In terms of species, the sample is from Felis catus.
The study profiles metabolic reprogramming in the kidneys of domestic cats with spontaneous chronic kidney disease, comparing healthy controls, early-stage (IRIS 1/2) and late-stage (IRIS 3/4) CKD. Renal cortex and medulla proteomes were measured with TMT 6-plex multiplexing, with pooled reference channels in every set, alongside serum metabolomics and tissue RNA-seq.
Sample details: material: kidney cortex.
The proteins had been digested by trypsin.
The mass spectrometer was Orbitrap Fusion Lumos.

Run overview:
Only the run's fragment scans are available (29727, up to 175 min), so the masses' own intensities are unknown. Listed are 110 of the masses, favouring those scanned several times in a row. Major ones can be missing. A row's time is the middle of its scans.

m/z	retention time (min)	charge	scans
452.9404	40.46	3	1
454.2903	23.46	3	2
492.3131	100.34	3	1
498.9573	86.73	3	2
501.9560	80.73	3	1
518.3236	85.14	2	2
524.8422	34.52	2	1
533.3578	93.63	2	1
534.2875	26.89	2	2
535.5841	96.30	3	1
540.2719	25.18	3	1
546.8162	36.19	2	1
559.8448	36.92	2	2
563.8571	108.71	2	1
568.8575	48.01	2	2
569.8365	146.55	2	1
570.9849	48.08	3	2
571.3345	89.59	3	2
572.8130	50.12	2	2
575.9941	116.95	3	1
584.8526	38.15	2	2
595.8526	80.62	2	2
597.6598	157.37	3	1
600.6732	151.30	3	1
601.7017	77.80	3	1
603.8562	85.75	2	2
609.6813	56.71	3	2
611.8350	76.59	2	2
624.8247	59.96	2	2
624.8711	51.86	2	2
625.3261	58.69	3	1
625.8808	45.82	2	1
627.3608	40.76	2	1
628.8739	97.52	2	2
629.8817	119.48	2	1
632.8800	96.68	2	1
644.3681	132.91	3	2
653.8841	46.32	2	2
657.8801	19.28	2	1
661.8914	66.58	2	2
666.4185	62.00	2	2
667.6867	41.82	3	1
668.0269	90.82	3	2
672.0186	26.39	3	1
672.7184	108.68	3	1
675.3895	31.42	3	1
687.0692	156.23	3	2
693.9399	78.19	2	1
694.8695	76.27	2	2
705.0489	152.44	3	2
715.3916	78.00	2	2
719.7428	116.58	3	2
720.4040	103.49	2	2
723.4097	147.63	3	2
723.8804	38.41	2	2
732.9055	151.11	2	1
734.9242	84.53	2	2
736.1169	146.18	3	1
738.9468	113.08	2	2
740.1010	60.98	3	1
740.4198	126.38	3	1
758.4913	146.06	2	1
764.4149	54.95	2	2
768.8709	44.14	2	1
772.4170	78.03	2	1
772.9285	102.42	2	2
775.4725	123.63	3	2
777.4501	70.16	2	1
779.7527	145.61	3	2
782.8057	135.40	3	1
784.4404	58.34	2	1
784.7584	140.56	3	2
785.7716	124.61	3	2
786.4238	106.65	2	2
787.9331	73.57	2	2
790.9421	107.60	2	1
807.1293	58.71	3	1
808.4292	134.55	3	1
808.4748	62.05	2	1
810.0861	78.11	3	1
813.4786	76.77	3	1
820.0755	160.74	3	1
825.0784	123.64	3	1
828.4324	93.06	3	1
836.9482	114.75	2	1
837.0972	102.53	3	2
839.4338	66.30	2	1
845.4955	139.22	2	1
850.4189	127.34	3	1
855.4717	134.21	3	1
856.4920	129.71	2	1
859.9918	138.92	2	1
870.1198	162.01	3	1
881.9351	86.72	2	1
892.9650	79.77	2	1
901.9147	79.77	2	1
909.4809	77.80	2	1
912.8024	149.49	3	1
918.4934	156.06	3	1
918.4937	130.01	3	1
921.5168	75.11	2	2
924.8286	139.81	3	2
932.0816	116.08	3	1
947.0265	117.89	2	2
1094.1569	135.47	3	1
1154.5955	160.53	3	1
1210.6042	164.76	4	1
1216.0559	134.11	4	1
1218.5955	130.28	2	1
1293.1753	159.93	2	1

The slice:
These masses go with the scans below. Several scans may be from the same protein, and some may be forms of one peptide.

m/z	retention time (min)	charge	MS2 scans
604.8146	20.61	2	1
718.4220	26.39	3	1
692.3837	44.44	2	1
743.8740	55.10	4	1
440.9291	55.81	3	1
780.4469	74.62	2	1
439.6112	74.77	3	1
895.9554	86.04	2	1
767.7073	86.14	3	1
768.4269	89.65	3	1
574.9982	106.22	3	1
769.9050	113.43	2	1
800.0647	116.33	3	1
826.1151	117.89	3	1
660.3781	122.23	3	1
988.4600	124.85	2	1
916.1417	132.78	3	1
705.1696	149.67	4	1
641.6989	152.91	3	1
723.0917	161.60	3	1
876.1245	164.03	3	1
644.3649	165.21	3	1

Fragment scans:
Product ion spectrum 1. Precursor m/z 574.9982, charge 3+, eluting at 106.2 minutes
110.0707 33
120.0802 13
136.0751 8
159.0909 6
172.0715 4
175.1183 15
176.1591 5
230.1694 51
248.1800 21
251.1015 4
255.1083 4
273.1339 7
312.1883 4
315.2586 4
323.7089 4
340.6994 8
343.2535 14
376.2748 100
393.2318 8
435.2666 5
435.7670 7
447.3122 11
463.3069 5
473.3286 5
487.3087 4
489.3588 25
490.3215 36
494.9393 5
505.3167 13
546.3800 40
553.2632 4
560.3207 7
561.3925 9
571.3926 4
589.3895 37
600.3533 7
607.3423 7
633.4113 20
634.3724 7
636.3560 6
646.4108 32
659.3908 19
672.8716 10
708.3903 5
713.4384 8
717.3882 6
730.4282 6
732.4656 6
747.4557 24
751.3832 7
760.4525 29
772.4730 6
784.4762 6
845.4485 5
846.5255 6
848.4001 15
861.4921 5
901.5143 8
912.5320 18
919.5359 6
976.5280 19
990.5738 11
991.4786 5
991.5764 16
Peak annotations: 376.2748 = y1 +K[+229.1629]; 489.3588 = y2 +L; 546.3800 = y3 +G; 633.4113 = y4 +S; 747.4557 = y5 +N; 343.2535 = b1 +[+229.1629]-L; 490.3215 = b2 +F; 589.3895 = b3 +V; 646.4108 = b4 +G; 760.4525 = b5 +N; 976.5280 = b7 +TD; 730.4282 = y5-NH3; 845.4485 = y6-NH3; 315.2586 = a1; 561.3925 = a3; 172.0715 = int GN; 120.0802 = imm. F; 230.1694 = cleaved tag
Likeliest peptide: [+229.1629]-LFVGNTDNSGLK[+229.1629]
How sure: 0.99
Protein: Milk fat globule EGF and factor V/VIII domain containing (MFGE8, A0ABI7YUF9)

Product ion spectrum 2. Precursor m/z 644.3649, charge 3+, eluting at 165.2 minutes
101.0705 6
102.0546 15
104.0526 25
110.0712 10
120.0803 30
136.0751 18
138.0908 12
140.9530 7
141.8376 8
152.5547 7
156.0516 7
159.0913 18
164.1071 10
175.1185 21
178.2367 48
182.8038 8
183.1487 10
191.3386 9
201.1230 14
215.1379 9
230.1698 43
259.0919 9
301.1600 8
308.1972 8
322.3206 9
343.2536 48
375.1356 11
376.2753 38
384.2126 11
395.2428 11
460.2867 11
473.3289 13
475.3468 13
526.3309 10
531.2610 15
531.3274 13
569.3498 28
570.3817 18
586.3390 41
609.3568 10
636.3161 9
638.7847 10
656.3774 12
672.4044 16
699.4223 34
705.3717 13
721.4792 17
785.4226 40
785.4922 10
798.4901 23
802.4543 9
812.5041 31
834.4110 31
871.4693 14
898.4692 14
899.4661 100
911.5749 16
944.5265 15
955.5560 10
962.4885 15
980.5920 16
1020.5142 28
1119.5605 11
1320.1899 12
Peak annotations: 175.1185 = y1 +R; 460.2867 = y4 +VVS; 705.3717 = y6 +NM; 834.4110 = y7 +E; 1020.5142 = y9 +SV; 343.2536 = b1 +[+229.1629]-L; 586.3390 = b3 +QD; 699.4223 = b4 +I; 812.5041 = b5 +L; 911.5749 = b6 +V; 980.5920 = b7-H2O; 375.1356 = int ENM; 101.0705 = imm. Q; 102.0546 = imm. E; 104.0526 = imm. M; 230.1698 = cleaved tag
Likeliest peptide: [+229.1629]-LQDILVSVENMVVSR
How sure: 0.99
Protein: Vitamin K-dependent protein S (PROS1, A0ABI7XN73)

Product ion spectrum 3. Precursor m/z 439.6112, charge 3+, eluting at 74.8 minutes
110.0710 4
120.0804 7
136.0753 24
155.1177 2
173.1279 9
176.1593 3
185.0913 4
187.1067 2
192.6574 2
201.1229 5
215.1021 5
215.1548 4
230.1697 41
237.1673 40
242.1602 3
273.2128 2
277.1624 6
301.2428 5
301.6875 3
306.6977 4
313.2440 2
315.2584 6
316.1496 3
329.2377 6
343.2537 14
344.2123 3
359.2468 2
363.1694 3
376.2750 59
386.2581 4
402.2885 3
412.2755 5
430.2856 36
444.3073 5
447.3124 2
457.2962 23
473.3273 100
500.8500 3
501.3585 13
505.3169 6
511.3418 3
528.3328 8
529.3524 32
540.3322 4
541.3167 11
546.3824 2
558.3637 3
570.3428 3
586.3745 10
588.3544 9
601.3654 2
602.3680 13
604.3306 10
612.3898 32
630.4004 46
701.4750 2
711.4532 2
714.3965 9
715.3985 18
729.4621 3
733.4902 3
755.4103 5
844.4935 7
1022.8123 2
Peak annotations: 376.2750 = y1 +K[+229.1629]; 473.3273 = y2 +P; 237.1673 = y2 2+; 588.3544 = y3 +D; 344.2123 = y4 2+ +V; 343.2537 = b1 +[+229.1629]-L; 430.2856 = b2 +S; 529.3524 = b3 +V; 630.4004 = b4 +T; 729.4621 = b5 +V; 844.4935 = b6 +D; 359.2468 = y1-NH3; 570.3428 = y3-H2O; 412.2755 = b2-H2O; 511.3418 = b3-H2O; 612.3898 = b4-H2O; 711.4532 = b5-H2O; 315.2584 = a1; 402.2885 = a2; 501.3585 = a3; 701.4750 = a5; 173.1279 = int VT-CO; 187.1067 = int SV; 201.1229 = int VT; 215.1021 = int VD; 316.1496 = int TVD; 230.1697 = cleaved tag
Likeliest peptide: [+229.1629]-LSVTVDPK[+229.1629]
How sure: 0.99
Protein: Vigilin (HDLBP, A0ABI7XHM9)

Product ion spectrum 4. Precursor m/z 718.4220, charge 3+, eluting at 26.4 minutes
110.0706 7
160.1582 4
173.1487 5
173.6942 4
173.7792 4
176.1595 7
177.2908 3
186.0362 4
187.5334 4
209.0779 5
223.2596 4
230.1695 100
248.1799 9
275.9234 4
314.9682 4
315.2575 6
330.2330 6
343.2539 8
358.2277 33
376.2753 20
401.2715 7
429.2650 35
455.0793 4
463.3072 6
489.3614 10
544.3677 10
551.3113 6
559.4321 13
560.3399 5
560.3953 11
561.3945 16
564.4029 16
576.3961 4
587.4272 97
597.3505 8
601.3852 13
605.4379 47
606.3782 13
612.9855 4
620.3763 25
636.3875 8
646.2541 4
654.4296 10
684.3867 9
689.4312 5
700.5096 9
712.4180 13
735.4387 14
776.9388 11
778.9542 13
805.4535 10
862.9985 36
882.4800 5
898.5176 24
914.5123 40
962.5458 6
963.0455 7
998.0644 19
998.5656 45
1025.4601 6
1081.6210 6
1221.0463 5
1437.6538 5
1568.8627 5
Peak annotations: 376.2753 = y1 +K[+229.1629]; 544.3677 = y3 +PA; 601.3852 = y4 +G; 914.5123 = y7 +PSE; 636.3875 = y8 2+ +K[+229.1629]; 735.4387 = y10 2+ +PT; 778.9542 = y11 2+ +S; 862.9985 = y13 2+ +PA; 898.5176 = y14 2+ +A; 358.2277 = b1 +[+229.1629]-Q; 429.2650 = b2 +A; 597.3505 = b4 +PA; 684.3867 = b5 +S; 882.4800 = b7 +PT; 620.3763 = b8 2+ +K[+229.1629]; 712.4180 = b10 2+ +PS; 776.9388 = b11 2+ +E; 805.4535 = b12 2+ +G; 330.2330 = a1; 401.2715 = a2; 230.1695 = cleaved tag
Likeliest peptide: [+229.1629]-QAPASPTK[+229.1629]PSEGPAK[+229.1629]
How sure: 0.99
Protein: WH2 domain-containing protein (LMOD1, A0ABI7W838)

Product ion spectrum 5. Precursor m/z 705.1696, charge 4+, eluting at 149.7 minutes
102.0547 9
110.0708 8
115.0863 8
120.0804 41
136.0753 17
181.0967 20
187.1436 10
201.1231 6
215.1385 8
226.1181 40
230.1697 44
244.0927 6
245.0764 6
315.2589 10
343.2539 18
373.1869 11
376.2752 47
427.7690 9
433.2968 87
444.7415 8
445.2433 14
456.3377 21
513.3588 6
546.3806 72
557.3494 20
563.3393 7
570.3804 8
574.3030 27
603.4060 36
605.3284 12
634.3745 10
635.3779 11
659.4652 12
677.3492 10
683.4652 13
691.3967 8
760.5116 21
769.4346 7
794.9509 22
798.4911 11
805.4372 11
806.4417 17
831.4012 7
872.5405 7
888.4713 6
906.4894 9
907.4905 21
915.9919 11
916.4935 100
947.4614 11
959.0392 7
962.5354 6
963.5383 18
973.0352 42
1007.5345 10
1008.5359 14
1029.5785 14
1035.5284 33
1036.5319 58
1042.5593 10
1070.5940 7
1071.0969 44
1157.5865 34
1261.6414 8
Peak annotations: 376.2752 = y1 +K[+229.1629]; 433.2968 = y2 +G; 546.3806 = y3 +I; 659.4652 = y4 +I; 760.5116 = y5 +T; 343.2539 = b1 +[+229.1629]-I; 456.3377 = b2 +I; 603.4060 = b3 +F; 872.5405 = b6 +PTA; 794.9509 = b10 2+; 916.4935 = b12 2+ +QD; 973.0352 = b13 2+ +L; 1029.5785 = b14 2+ +I; 907.4905 = b12-H2O 2+; 1071.0969 = b15-H2O 2+; 315.2589 = a1; 187.1436 = int IT-CO; 215.1385 = int IT; 244.0927 = int DQ; 245.0764 = int ED; 102.0547 = imm. E; 120.0804 = imm. F; 230.1697 = cleaved tag
Likeliest peptide: [+229.1629]-IIFPTAEDK[+229.1629]DQDLITIIGK[+229.1629]
How sure: 0.99
Protein: Vigilin (HDLBP, A0ABI7XHM9)

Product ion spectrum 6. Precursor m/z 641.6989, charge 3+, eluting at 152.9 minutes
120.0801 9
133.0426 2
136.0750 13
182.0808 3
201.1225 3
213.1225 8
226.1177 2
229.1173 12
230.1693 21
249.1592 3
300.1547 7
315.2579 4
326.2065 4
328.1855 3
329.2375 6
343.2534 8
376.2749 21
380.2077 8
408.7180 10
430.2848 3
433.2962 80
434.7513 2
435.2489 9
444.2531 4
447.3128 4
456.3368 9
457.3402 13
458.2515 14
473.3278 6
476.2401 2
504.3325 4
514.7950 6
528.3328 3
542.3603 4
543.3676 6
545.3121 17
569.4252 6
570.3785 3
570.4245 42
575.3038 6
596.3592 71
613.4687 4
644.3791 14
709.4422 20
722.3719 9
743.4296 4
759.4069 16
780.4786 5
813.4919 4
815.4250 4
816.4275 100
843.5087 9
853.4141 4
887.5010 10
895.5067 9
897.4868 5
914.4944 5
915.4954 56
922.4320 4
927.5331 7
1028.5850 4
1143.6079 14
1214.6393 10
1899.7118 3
Peak annotations: 376.2749 = y1 +K[+229.1629]; 433.2962 = y2 +G; 596.3592 = y3 +Y; 709.4422 = y4 +L; 780.4786 = y5 +A; 895.5067 = y6 +D; 329.2375 = b1 +[+229.1629]-V; 430.2848 = b2 +T; 545.3121 = b3 +D; 644.3791 = b4 +V; 759.4069 = b5 +D; 816.4275 = b6 +G; 915.4954 = b7 +V; 1028.5850 = b8 +L; 1143.6079 = b9 +D; 1214.6393 = b10 +A; 897.4868 = b7-H2O; 887.5010 = a7; 201.1225 = int LD-CO; 229.1173 = int LD; 300.1547 = int LDA; 328.1855 = int VLD; 136.0750 = imm. Y; 230.1693 = cleaved tag
Likeliest peptide: [+229.1629]-VTDVDGVLDALYGK[+229.1629]
How sure: 0.99
Protein: PYD and CARD domain containing (PYCARD, A0ABI7YZT8)

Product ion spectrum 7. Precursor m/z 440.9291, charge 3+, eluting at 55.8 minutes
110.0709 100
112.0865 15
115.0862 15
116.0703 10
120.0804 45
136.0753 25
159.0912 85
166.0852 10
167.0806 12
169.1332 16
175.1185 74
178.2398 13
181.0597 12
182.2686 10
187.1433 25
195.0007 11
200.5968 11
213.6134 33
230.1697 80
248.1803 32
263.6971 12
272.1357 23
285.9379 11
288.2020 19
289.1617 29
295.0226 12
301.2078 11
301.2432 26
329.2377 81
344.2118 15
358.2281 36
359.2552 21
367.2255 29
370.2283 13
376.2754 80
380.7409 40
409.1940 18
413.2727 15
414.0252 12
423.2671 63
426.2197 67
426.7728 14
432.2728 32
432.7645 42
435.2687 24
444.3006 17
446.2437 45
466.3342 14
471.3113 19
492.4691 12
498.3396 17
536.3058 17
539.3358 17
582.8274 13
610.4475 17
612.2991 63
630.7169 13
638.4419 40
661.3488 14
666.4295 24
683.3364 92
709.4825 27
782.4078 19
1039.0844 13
Peak annotations: 175.1185 = y1 +R; 289.1617 = y2 +N; 426.2197 = y3 +H; 213.6134 = y3 2+; 612.2991 = y4 +W; 683.3364 = y5 +A; 782.4078 = y6 +V; 329.2377 = b1 +[+229.1629]-V; 638.4419 = b4 +LPV; 709.4825 = b5 +A; 272.1357 = y2-NH3; 409.1940 = y3-NH3; 301.2432 = a1; 610.4475 = a4; 110.0709 = imm. H; 112.0865 = imm. R-NH3; 159.0912 = imm. W; 230.1697 = cleaved tag
Likeliest peptide: [+229.1629]-VLPVAWHNR
How sure: 0.99
Protein: Milk fat globule EGF and factor V/VIII domain containing (MFGE8, A0ABI7YUF9)

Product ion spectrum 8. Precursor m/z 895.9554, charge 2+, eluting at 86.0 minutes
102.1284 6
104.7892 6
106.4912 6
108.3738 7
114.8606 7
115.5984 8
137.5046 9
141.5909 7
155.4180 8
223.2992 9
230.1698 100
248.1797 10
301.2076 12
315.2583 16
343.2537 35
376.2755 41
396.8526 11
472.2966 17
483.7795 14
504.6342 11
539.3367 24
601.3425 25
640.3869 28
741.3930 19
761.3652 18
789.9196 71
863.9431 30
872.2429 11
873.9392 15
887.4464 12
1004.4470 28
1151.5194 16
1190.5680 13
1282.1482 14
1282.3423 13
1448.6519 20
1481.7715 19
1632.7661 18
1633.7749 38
Peak annotations: 376.2755 = y1 +K[+229.1629]; 539.3367 = y2 +Y; 640.3869 = y3 +T; 1190.5680 = y7; 1448.6519 = y9 +EE; 343.2537 = b1 +[+229.1629]-I; 472.2966 = b2 +E; 601.3425 = b3 +E; 761.3652 = b4 +C[+57.0215]; 1004.4470 = b6 +NE; 1151.5194 = b7 +F; 315.2583 = a1; 887.4464 = p-NH3 2+; 230.1698 = cleaved tag
Likeliest peptide: [+229.1629]-IEEC[+57.0215]NEFTYK[+229.1629]
How sure: 0.99
Protein: PNPLA domain-containing protein (PNPLA4, A0ABI7VWQ3)

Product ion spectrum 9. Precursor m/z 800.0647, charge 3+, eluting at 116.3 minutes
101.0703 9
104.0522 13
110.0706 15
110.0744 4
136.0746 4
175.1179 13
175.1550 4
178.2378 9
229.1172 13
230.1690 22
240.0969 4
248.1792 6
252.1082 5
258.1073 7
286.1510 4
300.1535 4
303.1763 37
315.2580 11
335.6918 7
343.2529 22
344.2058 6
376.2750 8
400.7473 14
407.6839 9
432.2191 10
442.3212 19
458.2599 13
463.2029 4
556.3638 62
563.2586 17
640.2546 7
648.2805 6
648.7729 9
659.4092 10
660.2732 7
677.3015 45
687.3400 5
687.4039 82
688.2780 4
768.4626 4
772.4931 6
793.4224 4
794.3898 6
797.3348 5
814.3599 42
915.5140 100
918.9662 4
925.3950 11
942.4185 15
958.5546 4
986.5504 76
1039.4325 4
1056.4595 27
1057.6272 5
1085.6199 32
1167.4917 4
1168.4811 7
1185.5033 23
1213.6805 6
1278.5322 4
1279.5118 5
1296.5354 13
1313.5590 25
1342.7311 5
Peak annotations: 175.1179 = y1 +R; 303.1763 = y2 +Q; 432.2191 = y3 +E; 563.2586 = y4 +M; 677.3015 = y5 +N; 814.3599 = y6 +H; 407.6839 = y6 2+; 942.4185 = y7 +Q; 1056.4595 = y8 +N; 1185.5033 = y9 +E; 1313.5590 = y10 +Q; 343.2529 = b1 +[+229.1629]-L; 442.3212 = b2 +V; 556.3638 = b3 +N; 687.4039 = b4 +M; 915.5140 = b6 +LD; 986.5504 = b7 +A; 1085.6199 = b8 +V; 1213.6805 = b9 +Q; 1342.7311 = b10 +E; 286.1510 = y2-NH3; 660.2732 = y5-NH3; 797.3348 = y6-NH3; 925.3950 = y7-NH3; 463.2029 = y7-NH3 2+; 1039.4325 = y8-NH3; 1167.4917 = y9-H2O; 1168.4811 = y9-NH3; 1296.5354 = y10-NH3; 648.2805 = y10-H2O 2+; 648.7729 = y10-NH3 2+; 315.2580 = a1; 659.4092 = a4; 958.5546 = a7; 1057.6272 = a8; 794.3898 = p-NH3 3+; 229.1172 = int LD; 240.0969 = int QE-H2O; 252.1082 = int HN; 258.1073 = int QE; 300.1535 = int LDA; 101.0703 = imm. Q; 104.0522 = imm. M; 110.0706 = imm. H; 230.1690 = cleaved tag
Likeliest peptide: [+229.1629]-LVNMLDAVQENQHNMEQR
How sure: 0.99
Protein: Caveolae associated protein 2 (CAVIN2, A0ABI7XUL2)

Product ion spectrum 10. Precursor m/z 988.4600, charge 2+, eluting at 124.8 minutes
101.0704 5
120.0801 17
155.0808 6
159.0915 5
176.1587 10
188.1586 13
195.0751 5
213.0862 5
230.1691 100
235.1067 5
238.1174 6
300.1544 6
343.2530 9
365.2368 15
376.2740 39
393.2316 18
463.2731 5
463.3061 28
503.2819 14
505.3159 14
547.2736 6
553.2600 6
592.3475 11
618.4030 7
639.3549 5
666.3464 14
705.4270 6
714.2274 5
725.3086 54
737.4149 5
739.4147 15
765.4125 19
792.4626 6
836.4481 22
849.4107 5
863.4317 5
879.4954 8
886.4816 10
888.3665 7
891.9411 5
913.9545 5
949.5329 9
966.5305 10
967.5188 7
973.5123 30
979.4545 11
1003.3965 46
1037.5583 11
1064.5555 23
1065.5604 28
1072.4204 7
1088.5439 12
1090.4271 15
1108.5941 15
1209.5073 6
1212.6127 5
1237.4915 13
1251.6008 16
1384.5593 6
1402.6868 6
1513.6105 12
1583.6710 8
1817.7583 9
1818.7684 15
Peak annotations: 376.2740 = y1 +K[+229.1629]; 463.3061 = y2 +S; 592.3475 = y3 +E; 739.4147 = y4 +F; 886.4816 = y5 +F; 973.5123 = y6 +S; 1088.5439 = y7 +D; 1251.6008 = y8 +Y; 1583.6710 = y11 +C[+57.0215]GD; 393.2316 = b1 +[+229.1629]-Y; 553.2600 = b2 +C[+57.0215]; 725.3086 = b4 +GD; 888.3665 = b5 +Y; 1003.3965 = b6 +D; 1090.4271 = b7 +S; 1237.4915 = b8 +F; 1384.5593 = b9 +F; 1513.6105 = b10 +E; 1072.4204 = b7-H2O; 365.2368 = a1; 1209.5073 = a8; 979.4545 = p-H2O 2+; 235.1067 = int SF; 120.0801 = imm. F; 230.1691 = cleaved tag
Likeliest peptide: [+229.1629]-YC[+57.0215]GDYDSFFESK[+229.1629]
How sure: 0.99
Protein: SH3 domain binding glutamate rich protein like 2 (SH3BGRL2, A0ABI7Y875)

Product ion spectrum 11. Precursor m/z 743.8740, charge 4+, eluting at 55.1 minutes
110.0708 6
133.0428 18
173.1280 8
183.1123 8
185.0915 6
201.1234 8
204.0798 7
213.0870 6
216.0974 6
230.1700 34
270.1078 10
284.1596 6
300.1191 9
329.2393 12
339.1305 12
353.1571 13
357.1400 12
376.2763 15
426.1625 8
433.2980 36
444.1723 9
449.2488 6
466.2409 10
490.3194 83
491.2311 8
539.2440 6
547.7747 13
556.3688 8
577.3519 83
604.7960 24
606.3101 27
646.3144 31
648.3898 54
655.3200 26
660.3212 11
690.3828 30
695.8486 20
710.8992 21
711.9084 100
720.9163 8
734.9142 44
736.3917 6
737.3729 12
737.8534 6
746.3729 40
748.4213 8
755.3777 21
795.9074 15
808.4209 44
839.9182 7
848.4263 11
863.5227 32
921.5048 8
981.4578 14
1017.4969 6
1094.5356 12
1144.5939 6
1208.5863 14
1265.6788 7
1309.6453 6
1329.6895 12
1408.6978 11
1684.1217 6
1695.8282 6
Peak annotations: 376.2763 = y1 +K[+229.1629]; 433.2980 = y2 +G; 490.3194 = y3 +G; 577.3519 = y4 +S; 648.3898 = y5 +A; 808.4209 = y6 +C[+57.0215]; 921.5048 = y7 +L; 216.0974 = b2 +TN; 353.1571 = b3 +H; 466.2409 = b4 +I; 660.3212 = b6 +GH; 981.4578 = b9 +TGY; 491.2311 = b9 2+; 1094.5356 = b10 +L; 547.7747 = b10 2+; 1208.5863 = b11 +N; 604.7960 = b11 2+; 655.3200 = b12 2+ +T; 1408.6978 = b13 +V; 755.3777 = b14 2+ +T; 848.4263 = b16 2+ +VS; 646.3144 = b12-H2O 2+; 695.8486 = b13-H2O 2+; 746.3729 = b14-H2O 2+; 795.9074 = b15-H2O 2+; 839.9182 = b16-NH3 2+; 1017.4969 = b20-H2O 2+; 173.1280 = int TV-CO; 183.1123 = int TV-H2O; 185.0915 = int SP; 201.1234 = int TV; 213.0870 = int PD; 270.1078 = int PDG; 284.1596 = int VSP; 300.1191 = int SPD; 357.1400 = int SPDG; 110.0708 = imm. H; 133.0428 = imm. C(cam); 230.1700 = cleaved tag
Likeliest peptide: TNHIGHTGYLNTVTVSPDGSLC[+57.0215]ASGGK[+229.1629]
How sure: 0.99
Protein: Small ribosomal subunit protein RACK1 (RACK1, A0ABI7Z9T3)

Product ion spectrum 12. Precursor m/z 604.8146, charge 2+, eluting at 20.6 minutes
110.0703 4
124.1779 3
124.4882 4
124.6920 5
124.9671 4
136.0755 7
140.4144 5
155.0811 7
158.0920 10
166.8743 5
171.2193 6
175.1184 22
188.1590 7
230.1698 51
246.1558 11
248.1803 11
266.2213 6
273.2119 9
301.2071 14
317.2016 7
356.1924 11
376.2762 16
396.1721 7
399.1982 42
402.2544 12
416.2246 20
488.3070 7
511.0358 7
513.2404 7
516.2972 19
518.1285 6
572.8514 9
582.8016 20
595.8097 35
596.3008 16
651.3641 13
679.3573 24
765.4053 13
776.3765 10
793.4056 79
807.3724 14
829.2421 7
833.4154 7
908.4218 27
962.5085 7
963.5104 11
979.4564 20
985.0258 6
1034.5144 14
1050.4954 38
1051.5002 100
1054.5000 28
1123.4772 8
Peak annotations: 175.1184 = y1 +R; 416.2246 = y4 +PGS; 807.3724 = y7 +NYN; 908.4218 = y8 +T; 301.2071 = b1 +[+229.1629]-A; 402.2544 = b2 +T; 516.2972 = b3 +N; 679.3573 = b4 +Y; 793.4056 = b5 +N; 1034.5144 = b8 +PGS; 158.0920 = y1-NH3; 399.1982 = y4-NH3; 513.2404 = y5-NH3; 776.3765 = b5-NH3; 273.2119 = a1; 488.3070 = a3; 651.3641 = a4; 765.4053 = a5; 595.8097 = p-H2O 2+; 596.3008 = p-NH3 2+; 155.0811 = int PG; 136.0755 = imm. Y; 230.1698 = cleaved tag
Likeliest peptide: [+229.1629]-ATNYNPGSR
How sure: 0.99
Protein: lysozyme (A9NJ73)

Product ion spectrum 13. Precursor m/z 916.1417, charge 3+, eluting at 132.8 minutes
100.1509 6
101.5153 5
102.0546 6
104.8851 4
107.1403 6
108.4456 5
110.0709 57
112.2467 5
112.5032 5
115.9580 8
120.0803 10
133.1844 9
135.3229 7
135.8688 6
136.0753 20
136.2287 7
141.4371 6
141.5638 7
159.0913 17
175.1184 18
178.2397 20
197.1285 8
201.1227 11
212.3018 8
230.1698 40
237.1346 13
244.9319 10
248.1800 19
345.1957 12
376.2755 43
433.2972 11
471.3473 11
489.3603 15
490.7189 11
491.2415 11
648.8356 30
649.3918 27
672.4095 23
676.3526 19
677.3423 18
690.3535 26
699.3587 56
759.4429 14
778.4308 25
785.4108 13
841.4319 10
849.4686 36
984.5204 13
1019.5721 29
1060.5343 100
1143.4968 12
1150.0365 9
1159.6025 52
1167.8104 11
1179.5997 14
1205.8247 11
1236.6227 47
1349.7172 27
Peak annotations: 376.2755 = y1 +K[+229.1629]; 489.3603 = y2 +L; 649.3918 = y3 +C[+57.0215]; 778.4308 = y4 +E; 849.4686 = y5 +A; 1019.5721 = y7 +GI; 1179.5997 = y8 +C[+57.0215]; 1236.6227 = y9 +G; 1349.7172 = y10 +L; 345.1957 = b1 +[+229.1629]-D; 672.4095 = b4 +LTL; 759.4429 = b5 +S; 1060.5343 = b8 +EGD; 1159.6025 = b9 +V; 648.8356 = b10 2+ +H; 699.3587 = b11 2+ +T; 471.3473 = y2-H2O; 785.4108 = y12-H2O 2+; 690.3535 = b11-H2O 2+; 201.1227 = int LS; 237.1346 = int VH; 102.0546 = imm. E; 110.0709 = imm. H; 230.1698 = cleaved tag
Likeliest peptide: [+229.1629]-DLTLSEGDVHTLGC[+57.0215]GIAEC[+57.0215]LK[+229.1629]
How sure: 0.99
Protein: Integrin subunit alpha V (ITGAV, A0ABI7YCS4)

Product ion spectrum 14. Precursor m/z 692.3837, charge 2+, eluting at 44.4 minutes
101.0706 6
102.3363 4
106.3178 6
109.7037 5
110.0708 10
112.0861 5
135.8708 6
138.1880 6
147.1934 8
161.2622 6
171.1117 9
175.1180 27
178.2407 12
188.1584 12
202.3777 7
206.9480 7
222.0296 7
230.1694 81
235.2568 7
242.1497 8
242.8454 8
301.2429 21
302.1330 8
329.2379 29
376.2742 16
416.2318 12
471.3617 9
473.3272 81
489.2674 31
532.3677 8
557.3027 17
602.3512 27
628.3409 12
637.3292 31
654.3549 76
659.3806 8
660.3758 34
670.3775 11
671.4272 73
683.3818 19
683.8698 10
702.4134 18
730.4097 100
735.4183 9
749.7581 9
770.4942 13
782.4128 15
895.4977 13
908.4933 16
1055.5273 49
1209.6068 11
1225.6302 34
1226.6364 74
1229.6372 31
Peak annotations: 175.1180 = y1 +R; 557.3027 = y5; 654.3549 = y6 +P; 782.4128 = y7 +Q; 895.4977 = y8 +L; 1055.5273 = y9 +C[+57.0215]; 329.2379 = b1 +[+229.1629]-V; 489.2674 = b2 +C[+57.0215]; 602.3512 = b3 +L; 730.4097 = b4 +Q; 637.3292 = y6-NH3; 301.2429 = a1; 702.4134 = a4; 683.3818 = p-H2O 2+; 683.8698 = p-NH3 2+; 101.0706 = imm. Q; 112.0861 = imm. R-NH3; 230.1694 = cleaved tag
Likeliest peptide: [+229.1629]-VC[+57.0215]LQPPPTSR
How sure: 0.99
Protein: Valine--tRNA ligase (VARS1, A0ABI7Y7N7)

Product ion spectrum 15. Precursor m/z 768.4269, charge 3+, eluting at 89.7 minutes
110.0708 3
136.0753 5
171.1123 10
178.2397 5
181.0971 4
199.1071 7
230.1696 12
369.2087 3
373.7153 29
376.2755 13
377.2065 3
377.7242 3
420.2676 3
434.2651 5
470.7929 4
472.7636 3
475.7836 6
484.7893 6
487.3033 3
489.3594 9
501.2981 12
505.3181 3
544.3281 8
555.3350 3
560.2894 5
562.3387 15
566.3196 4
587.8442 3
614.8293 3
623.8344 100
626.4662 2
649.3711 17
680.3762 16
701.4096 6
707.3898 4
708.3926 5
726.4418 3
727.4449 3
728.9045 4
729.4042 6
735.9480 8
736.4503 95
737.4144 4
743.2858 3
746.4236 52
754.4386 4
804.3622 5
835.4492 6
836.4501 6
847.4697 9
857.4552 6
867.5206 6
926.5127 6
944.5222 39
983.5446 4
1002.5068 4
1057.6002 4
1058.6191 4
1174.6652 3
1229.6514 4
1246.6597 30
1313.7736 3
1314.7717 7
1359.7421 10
Peak annotations: 376.2755 = y1 +K[+229.1629]; 505.3181 = y2 +E; 562.3387 = y3 +G; 649.3711 = y4 +S; 746.4236 = y5 +P; 373.7153 = y5 2+; 847.4697 = y6 +T; 944.5222 = y7 +P; 472.7636 = y7 2+; 1057.6002 = y8 +L; 501.2981 = b2 +[+229.1629]-RD; 754.4386 = b5 +PGV; 377.7242 = b5 2+; 867.5206 = b6 +I; 434.2651 = b6 2+; 484.7893 = b7 2+ +T; 566.3196 = b8 2+ +Y; 1246.6597 = b9 +D; 623.8344 = b9 2+; 1359.7421 = b10 +L; 680.3762 = b10 2+; 728.9045 = b11 2+ +P; 487.3033 = y2-H2O; 544.3281 = y3-H2O; 926.5127 = y7-H2O; 737.4144 = b5-NH3; 369.2087 = b5-NH3 2+; 475.7836 = b7-H2O 2+; 614.8293 = b9-H2O 2+; 726.4418 = a5; 171.1123 = int PT-CO; 181.0971 = int PT-H2O; 199.1071 = int PT; 136.0753 = imm. Y; 230.1696 = cleaved tag; 729.4042 = b11 2+ 13C
Likeliest peptide: [+229.1629]-RDPGVITYDLPTPSGEK[+229.1629]
How sure: 0.99
Protein: Valine--tRNA ligase (VARS1, A0ABI7Y7N7)

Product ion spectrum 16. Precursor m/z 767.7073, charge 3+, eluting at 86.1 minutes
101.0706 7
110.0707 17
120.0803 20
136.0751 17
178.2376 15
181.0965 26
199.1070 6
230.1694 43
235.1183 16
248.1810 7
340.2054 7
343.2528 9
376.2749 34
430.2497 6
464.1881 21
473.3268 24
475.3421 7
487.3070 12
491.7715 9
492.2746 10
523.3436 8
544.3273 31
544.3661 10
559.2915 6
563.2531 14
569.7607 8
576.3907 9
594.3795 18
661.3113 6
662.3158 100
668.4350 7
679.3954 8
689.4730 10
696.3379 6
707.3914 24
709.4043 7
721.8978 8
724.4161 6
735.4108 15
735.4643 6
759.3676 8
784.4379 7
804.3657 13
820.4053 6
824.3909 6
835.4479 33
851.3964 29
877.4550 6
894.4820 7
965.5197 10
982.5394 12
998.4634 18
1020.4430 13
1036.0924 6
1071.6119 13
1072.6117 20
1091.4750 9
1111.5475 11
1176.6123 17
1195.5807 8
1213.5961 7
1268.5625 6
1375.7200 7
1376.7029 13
Peak annotations: 376.2749 = y1 +K[+229.1629]; 523.3436 = y2 +F; 594.3795 = y3 +A; 709.4043 = y4 +D; 894.4820 = y6 +QG; 965.5197 = y7 +A; 1176.6123 = y9 +PN; 820.4053 = y13 2+; 662.3158 = b3 +[+229.1629]-MWD; 759.3676 = b4 +P; 563.2531 = b7 2+ +HND; 877.4550 = y6-NH3; 464.1881 = int DPHN; 101.0706 = imm. Q; 110.0707 = imm. H; 120.0803 = imm. F; 230.1694 = cleaved tag
Likeliest peptide: [+229.1629]-MWDPHNDPNAQGDAFK[+229.1629]
How sure: 0.99
Protein: U1 small nuclear ribonucleoprotein 70 kDa (SNRNP70, A0ABI7YGJ2)

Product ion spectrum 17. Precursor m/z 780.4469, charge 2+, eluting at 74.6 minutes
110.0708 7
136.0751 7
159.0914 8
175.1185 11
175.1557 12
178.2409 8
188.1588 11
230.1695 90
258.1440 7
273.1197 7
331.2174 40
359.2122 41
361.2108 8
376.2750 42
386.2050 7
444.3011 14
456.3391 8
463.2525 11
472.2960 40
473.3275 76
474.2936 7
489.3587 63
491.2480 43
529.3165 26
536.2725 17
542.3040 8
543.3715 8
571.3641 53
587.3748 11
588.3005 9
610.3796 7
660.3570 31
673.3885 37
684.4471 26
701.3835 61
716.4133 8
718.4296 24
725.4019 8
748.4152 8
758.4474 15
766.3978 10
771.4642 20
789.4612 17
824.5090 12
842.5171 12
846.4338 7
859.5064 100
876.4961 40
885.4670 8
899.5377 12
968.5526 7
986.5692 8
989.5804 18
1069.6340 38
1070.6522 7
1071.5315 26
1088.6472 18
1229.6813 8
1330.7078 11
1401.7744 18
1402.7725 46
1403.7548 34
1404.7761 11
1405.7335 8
Peak annotations: 376.2750 = y1 +K[+229.1629]; 489.3587 = y2 +L; 859.5064 = y6; 1069.6340 = y8 +PL; 1229.6813 = y9 +C[+57.0215]; 331.2174 = b1 +[+229.1629]-T; 491.2480 = b2 +C[+57.0215]; 588.3005 = b3 +P; 701.3835 = b4 +L; 1071.5315 = b8; 463.2525 = a2; 673.3885 = a4; 230.1695 = cleaved tag
Likeliest peptide: [+229.1629]-TC[+57.0215]PLPGTDLK[+229.1629]
How sure: 0.99
Protein: Integrin subunit alpha V (ITGAV, A0ABI7YCS4)

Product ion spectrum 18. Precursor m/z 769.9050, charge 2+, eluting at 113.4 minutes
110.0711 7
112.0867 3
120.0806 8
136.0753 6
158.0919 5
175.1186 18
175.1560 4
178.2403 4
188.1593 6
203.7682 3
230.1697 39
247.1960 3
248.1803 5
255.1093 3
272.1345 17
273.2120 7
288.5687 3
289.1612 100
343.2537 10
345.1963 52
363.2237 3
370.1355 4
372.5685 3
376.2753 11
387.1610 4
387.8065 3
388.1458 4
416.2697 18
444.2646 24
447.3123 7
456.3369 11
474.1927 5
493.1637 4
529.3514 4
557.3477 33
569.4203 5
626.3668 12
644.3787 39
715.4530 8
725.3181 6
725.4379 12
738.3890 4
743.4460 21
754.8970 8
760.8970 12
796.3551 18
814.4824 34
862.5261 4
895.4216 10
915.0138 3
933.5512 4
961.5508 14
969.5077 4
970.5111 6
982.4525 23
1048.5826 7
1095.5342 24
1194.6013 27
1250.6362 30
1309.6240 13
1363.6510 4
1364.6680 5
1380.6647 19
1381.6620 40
Peak annotations: 175.1186 = y1 +R; 289.1612 = y2 +N; 725.3181 = y6; 796.3551 = y7 +A; 895.4216 = y8 +V; 982.4525 = y9 +S; 1095.5342 = y10 +L; 1194.6013 = y11 +V; 345.1963 = b1 +[+229.1629]-D; 444.2646 = b2 +V; 557.3477 = b3 +L; 644.3787 = b4 +S; 743.4460 = b5 +V; 814.4824 = b6 +A; 961.5508 = b7 +F; 1048.5826 = b8 +S; 1250.6362 = b10 +SD; 158.0919 = y1-NH3; 272.1345 = y2-NH3; 387.1610 = y3-NH3; 474.1927 = y4-NH3; 626.3668 = b4-H2O; 725.4379 = b5-H2O; 416.2697 = a2; 529.3514 = a3; 715.4530 = a5; 933.5512 = a7; 760.8970 = p-H2O 2+; 112.0867 = imm. R-NH3; 120.0806 = imm. F; 230.1697 = cleaved tag
Likeliest peptide: [+229.1629]-DVLSVAFSSDNR
How sure: 0.99
Protein: Small ribosomal subunit protein RACK1 (RACK1, A0ABI7Z9T3)

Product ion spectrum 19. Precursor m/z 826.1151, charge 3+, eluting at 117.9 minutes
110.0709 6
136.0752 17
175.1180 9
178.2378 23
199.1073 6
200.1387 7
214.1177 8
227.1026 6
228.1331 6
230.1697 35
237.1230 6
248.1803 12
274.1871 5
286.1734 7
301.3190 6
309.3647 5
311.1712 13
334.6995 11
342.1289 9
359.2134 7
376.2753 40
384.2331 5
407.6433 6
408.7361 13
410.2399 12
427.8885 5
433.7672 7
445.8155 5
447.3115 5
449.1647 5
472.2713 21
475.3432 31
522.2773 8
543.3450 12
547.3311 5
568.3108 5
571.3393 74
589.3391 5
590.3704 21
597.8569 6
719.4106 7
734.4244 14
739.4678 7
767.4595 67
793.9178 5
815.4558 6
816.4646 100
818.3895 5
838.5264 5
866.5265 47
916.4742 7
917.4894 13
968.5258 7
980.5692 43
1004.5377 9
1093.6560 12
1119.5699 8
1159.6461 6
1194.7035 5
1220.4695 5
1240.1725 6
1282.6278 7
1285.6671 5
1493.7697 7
Peak annotations: 376.2753 = y1 +K[+229.1629]; 475.3432 = y2 +V; 590.3704 = y3 +D; 719.4106 = y4 +E; 816.4646 = y5 +P; 408.7361 = y5 2+; 1004.5377 = y7 +ST; 1119.5699 = y8 +D; 1282.6278 = y9 +Y; 472.2713 = b2 +[+229.1629]-QN; 571.3393 = b3 +V; 767.4595 = b5 +PV; 866.5265 = b6 +V; 980.5692 = b7 +N; 1093.6560 = b8 +I; 1194.7035 = b9 +T; 543.3450 = a3; 739.4678 = a5; 199.1073 = int TP; 200.1387 = int NI-CO; 214.1177 = int NV; 227.1026 = int PE; 228.1331 = int NI; 311.1712 = int NVP; 342.1289 = int PED; 410.2399 = int NVPV; 136.0752 = imm. Y; 230.1697 = cleaved tag
Likeliest peptide: [+229.1629]-QNVPVVNITYDSTPEDVK[+229.1629]
How sure: 0.99
Protein: SH3 domain-containing protein (EPS8, A0ABI7Z1D7)

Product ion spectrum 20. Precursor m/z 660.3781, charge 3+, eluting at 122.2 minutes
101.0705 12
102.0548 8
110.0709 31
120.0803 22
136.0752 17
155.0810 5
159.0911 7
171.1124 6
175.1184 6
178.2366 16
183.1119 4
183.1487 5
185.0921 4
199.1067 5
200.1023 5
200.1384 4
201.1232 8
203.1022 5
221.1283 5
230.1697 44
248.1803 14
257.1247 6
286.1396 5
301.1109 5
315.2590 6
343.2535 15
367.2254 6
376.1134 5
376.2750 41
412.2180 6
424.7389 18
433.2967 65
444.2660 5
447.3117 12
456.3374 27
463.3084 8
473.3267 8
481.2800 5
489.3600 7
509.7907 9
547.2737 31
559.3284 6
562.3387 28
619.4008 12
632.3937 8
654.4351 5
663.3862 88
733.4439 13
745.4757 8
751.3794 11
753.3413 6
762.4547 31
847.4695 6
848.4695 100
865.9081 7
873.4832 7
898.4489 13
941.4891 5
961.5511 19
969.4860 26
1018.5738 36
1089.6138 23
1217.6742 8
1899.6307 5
Peak annotations: 376.2750 = y1 +K[+229.1629]; 433.2967 = y2 +G; 562.3387 = y3 +E; 663.3862 = y4 +T; 762.4547 = y5 +V; 481.2800 = y7 2+ +AQ; 509.7907 = y8 2+ +G; 343.2535 = b1 +[+229.1629]-I; 456.3374 = b2 +L; 619.4008 = b3 +Y; 733.4439 = b4 +N; 848.4695 = b5 +D; 961.5511 = b6 +L; 1018.5738 = b7 +G; 1089.6138 = b8 +A; 1217.6742 = b9 +Q; 873.4832 = y6-NH3; 315.2590 = a1; 171.1124 = int LG; 183.1119 = int VT-H2O; 200.1023 = int AQ; 201.1232 = int VT; 257.1247 = int GAQ; 286.1396 = int DLG; 101.0705 = imm. Q; 102.0548 = imm. E; 136.0752 = imm. Y; 230.1697 = cleaved tag
Likeliest peptide: [+229.1629]-ILYNDLGAQVTEGK[+229.1629]
How sure: 0.99
Protein: Utrophin (UTRN, A0ABI7X2K6)

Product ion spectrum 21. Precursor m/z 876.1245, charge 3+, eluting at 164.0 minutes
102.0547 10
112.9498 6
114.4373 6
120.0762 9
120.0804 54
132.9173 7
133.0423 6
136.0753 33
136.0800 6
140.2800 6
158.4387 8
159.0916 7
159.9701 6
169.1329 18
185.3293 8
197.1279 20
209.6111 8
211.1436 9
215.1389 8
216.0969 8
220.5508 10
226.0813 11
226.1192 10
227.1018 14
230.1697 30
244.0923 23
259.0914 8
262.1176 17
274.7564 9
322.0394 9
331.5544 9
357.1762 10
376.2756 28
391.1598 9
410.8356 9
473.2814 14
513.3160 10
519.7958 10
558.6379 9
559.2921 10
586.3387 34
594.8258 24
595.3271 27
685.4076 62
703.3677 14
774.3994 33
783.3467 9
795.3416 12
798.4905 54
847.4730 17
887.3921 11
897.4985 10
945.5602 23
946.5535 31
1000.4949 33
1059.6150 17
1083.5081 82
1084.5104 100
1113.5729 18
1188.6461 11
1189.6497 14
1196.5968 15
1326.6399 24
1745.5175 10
Peak annotations: 887.3921 = y7; 1083.5081 = y9 +PV; 1196.5968 = y10 +I; 586.3387 = b4; 685.4076 = b5 +V; 798.4905 = b6 +L; 945.5602 = b7 +F; 1059.6150 = b8 +N; 1188.6461 = b9 +E; 357.1762 = int NEL; 391.1598 = int FNE; 102.0547 = imm. E; 120.0804 = imm. F; 136.0753 = imm. Y; 230.1697 = cleaved tag; 1084.5104 = y9 13C; 1189.6497 = b9 13C
Likeliest peptide: [+229.1629]-AGVEVLFNELEIPVEEYSFGR
How sure: 0.90
Protein: Myosin IB (MYO1B, A0ABI7ZRF9)

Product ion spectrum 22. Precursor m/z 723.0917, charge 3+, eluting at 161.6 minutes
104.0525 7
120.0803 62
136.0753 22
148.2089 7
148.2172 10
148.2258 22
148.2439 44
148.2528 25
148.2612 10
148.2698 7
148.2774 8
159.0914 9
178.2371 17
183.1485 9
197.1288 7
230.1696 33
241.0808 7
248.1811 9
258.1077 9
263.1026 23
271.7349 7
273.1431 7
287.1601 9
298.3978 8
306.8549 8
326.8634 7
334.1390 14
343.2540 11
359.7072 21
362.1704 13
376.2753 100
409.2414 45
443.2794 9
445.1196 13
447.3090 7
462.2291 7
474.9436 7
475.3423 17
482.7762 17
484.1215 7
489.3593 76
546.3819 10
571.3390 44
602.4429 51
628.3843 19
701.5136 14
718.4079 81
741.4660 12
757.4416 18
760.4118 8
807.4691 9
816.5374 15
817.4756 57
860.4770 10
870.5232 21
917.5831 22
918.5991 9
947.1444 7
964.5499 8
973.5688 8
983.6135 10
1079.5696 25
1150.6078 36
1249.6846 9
Peak annotations: none made
Likeliest peptide: none found

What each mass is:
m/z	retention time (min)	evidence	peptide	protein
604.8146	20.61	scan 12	[+229.1629]-ATNYNPGSR	lysozyme (A9NJ73)
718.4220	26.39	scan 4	[+229.1629]-QAPASPTK[+229.1629]PSEGPAK[+229.1629]	LMOD1
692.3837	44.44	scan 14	[+229.1629]-VC[+57.0215]LQPPPTSR	VARS1
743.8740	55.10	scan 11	TNHIGHTGYLNTVTVSPDGSLC[+57.0215]ASGGK[+229.1629]	RACK1
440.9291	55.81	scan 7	[+229.1629]-VLPVAWHNR	MFGE8
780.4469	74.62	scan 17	[+229.1629]-TC[+57.0215]PLPGTDLK[+229.1629]	ITGAV
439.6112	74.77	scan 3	[+229.1629]-LSVTVDPK[+229.1629]	HDLBP
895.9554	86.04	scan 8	[+229.1629]-IEEC[+57.0215]NEFTYK[+229.1629]	PNPLA4
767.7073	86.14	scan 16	[+229.1629]-MWDPHNDPNAQGDAFK[+229.1629]	SNRNP70
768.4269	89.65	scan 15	[+229.1629]-RDPGVITYDLPTPSGEK[+229.1629]	VARS1
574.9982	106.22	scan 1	[+229.1629]-LFVGNTDNSGLK[+229.1629]	MFGE8
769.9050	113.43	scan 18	[+229.1629]-DVLSVAFSSDNR	RACK1
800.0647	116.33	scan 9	[+229.1629]-LVNMLDAVQENQHNMEQR	CAVIN2
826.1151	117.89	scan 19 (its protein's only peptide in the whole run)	[+229.1629]-QNVPVVNITYDSTPEDVK[+229.1629]	EPS8 (rests on one peptide)
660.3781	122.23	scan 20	[+229.1629]-ILYNDLGAQVTEGK[+229.1629]	UTRN
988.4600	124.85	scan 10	[+229.1629]-YC[+57.0215]GDYDSFFESK[+229.1629]	SH3BGRL2
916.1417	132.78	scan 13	[+229.1629]-DLTLSEGDVHTLGC[+57.0215]GIAEC[+57.0215]LK[+229.1629]	ITGAV
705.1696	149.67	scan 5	[+229.1629]-IIFPTAEDK[+229.1629]DQDLITIIGK[+229.1629]	HDLBP
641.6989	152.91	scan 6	[+229.1629]-VTDVDGVLDALYGK[+229.1629]	PYCARD
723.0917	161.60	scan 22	unassigned	-
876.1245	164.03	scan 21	[+229.1629]-AGVEVLFNELEIPVEEYSFGR	MYO1B
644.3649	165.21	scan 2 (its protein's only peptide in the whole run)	[+229.1629]-LQDILVSVENMVVSR	PROS1 (rests on one peptide)

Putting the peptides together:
- Scans 1 and 7: 2 peptides of Milk fat globule EGF and factor V/VIII domain containing (MFGE8, A0ABI7YUF9). These scans cover residues 216-227 and 404-412 of its 422 residues.
- Scans 3 and 5: 2 peptides of Vigilin (HDLBP, A0ABI7XHM9). These scans cover residues 761-779 and 1055-1062 of its 1268 residues.
- Scans 11 and 18: 2 peptides of Small ribosomal subunit protein RACK1 (RACK1, A0ABI7Z9T3). These scans cover residues 214-225 and 307-333 of its 438 residues.
- Scans 13 and 17: 2 peptides of Integrin subunit alpha V (ITGAV, A0ABI7YCS4). These scans cover residues 489-498 and 889-909 of its 1061 residues.
- Scans 14 and 15: 2 peptides of Valine--tRNA ligase (VARS1, A0ABI7Y7N7). These scans cover residues 40-49 and 274-290 of its 1265 residues.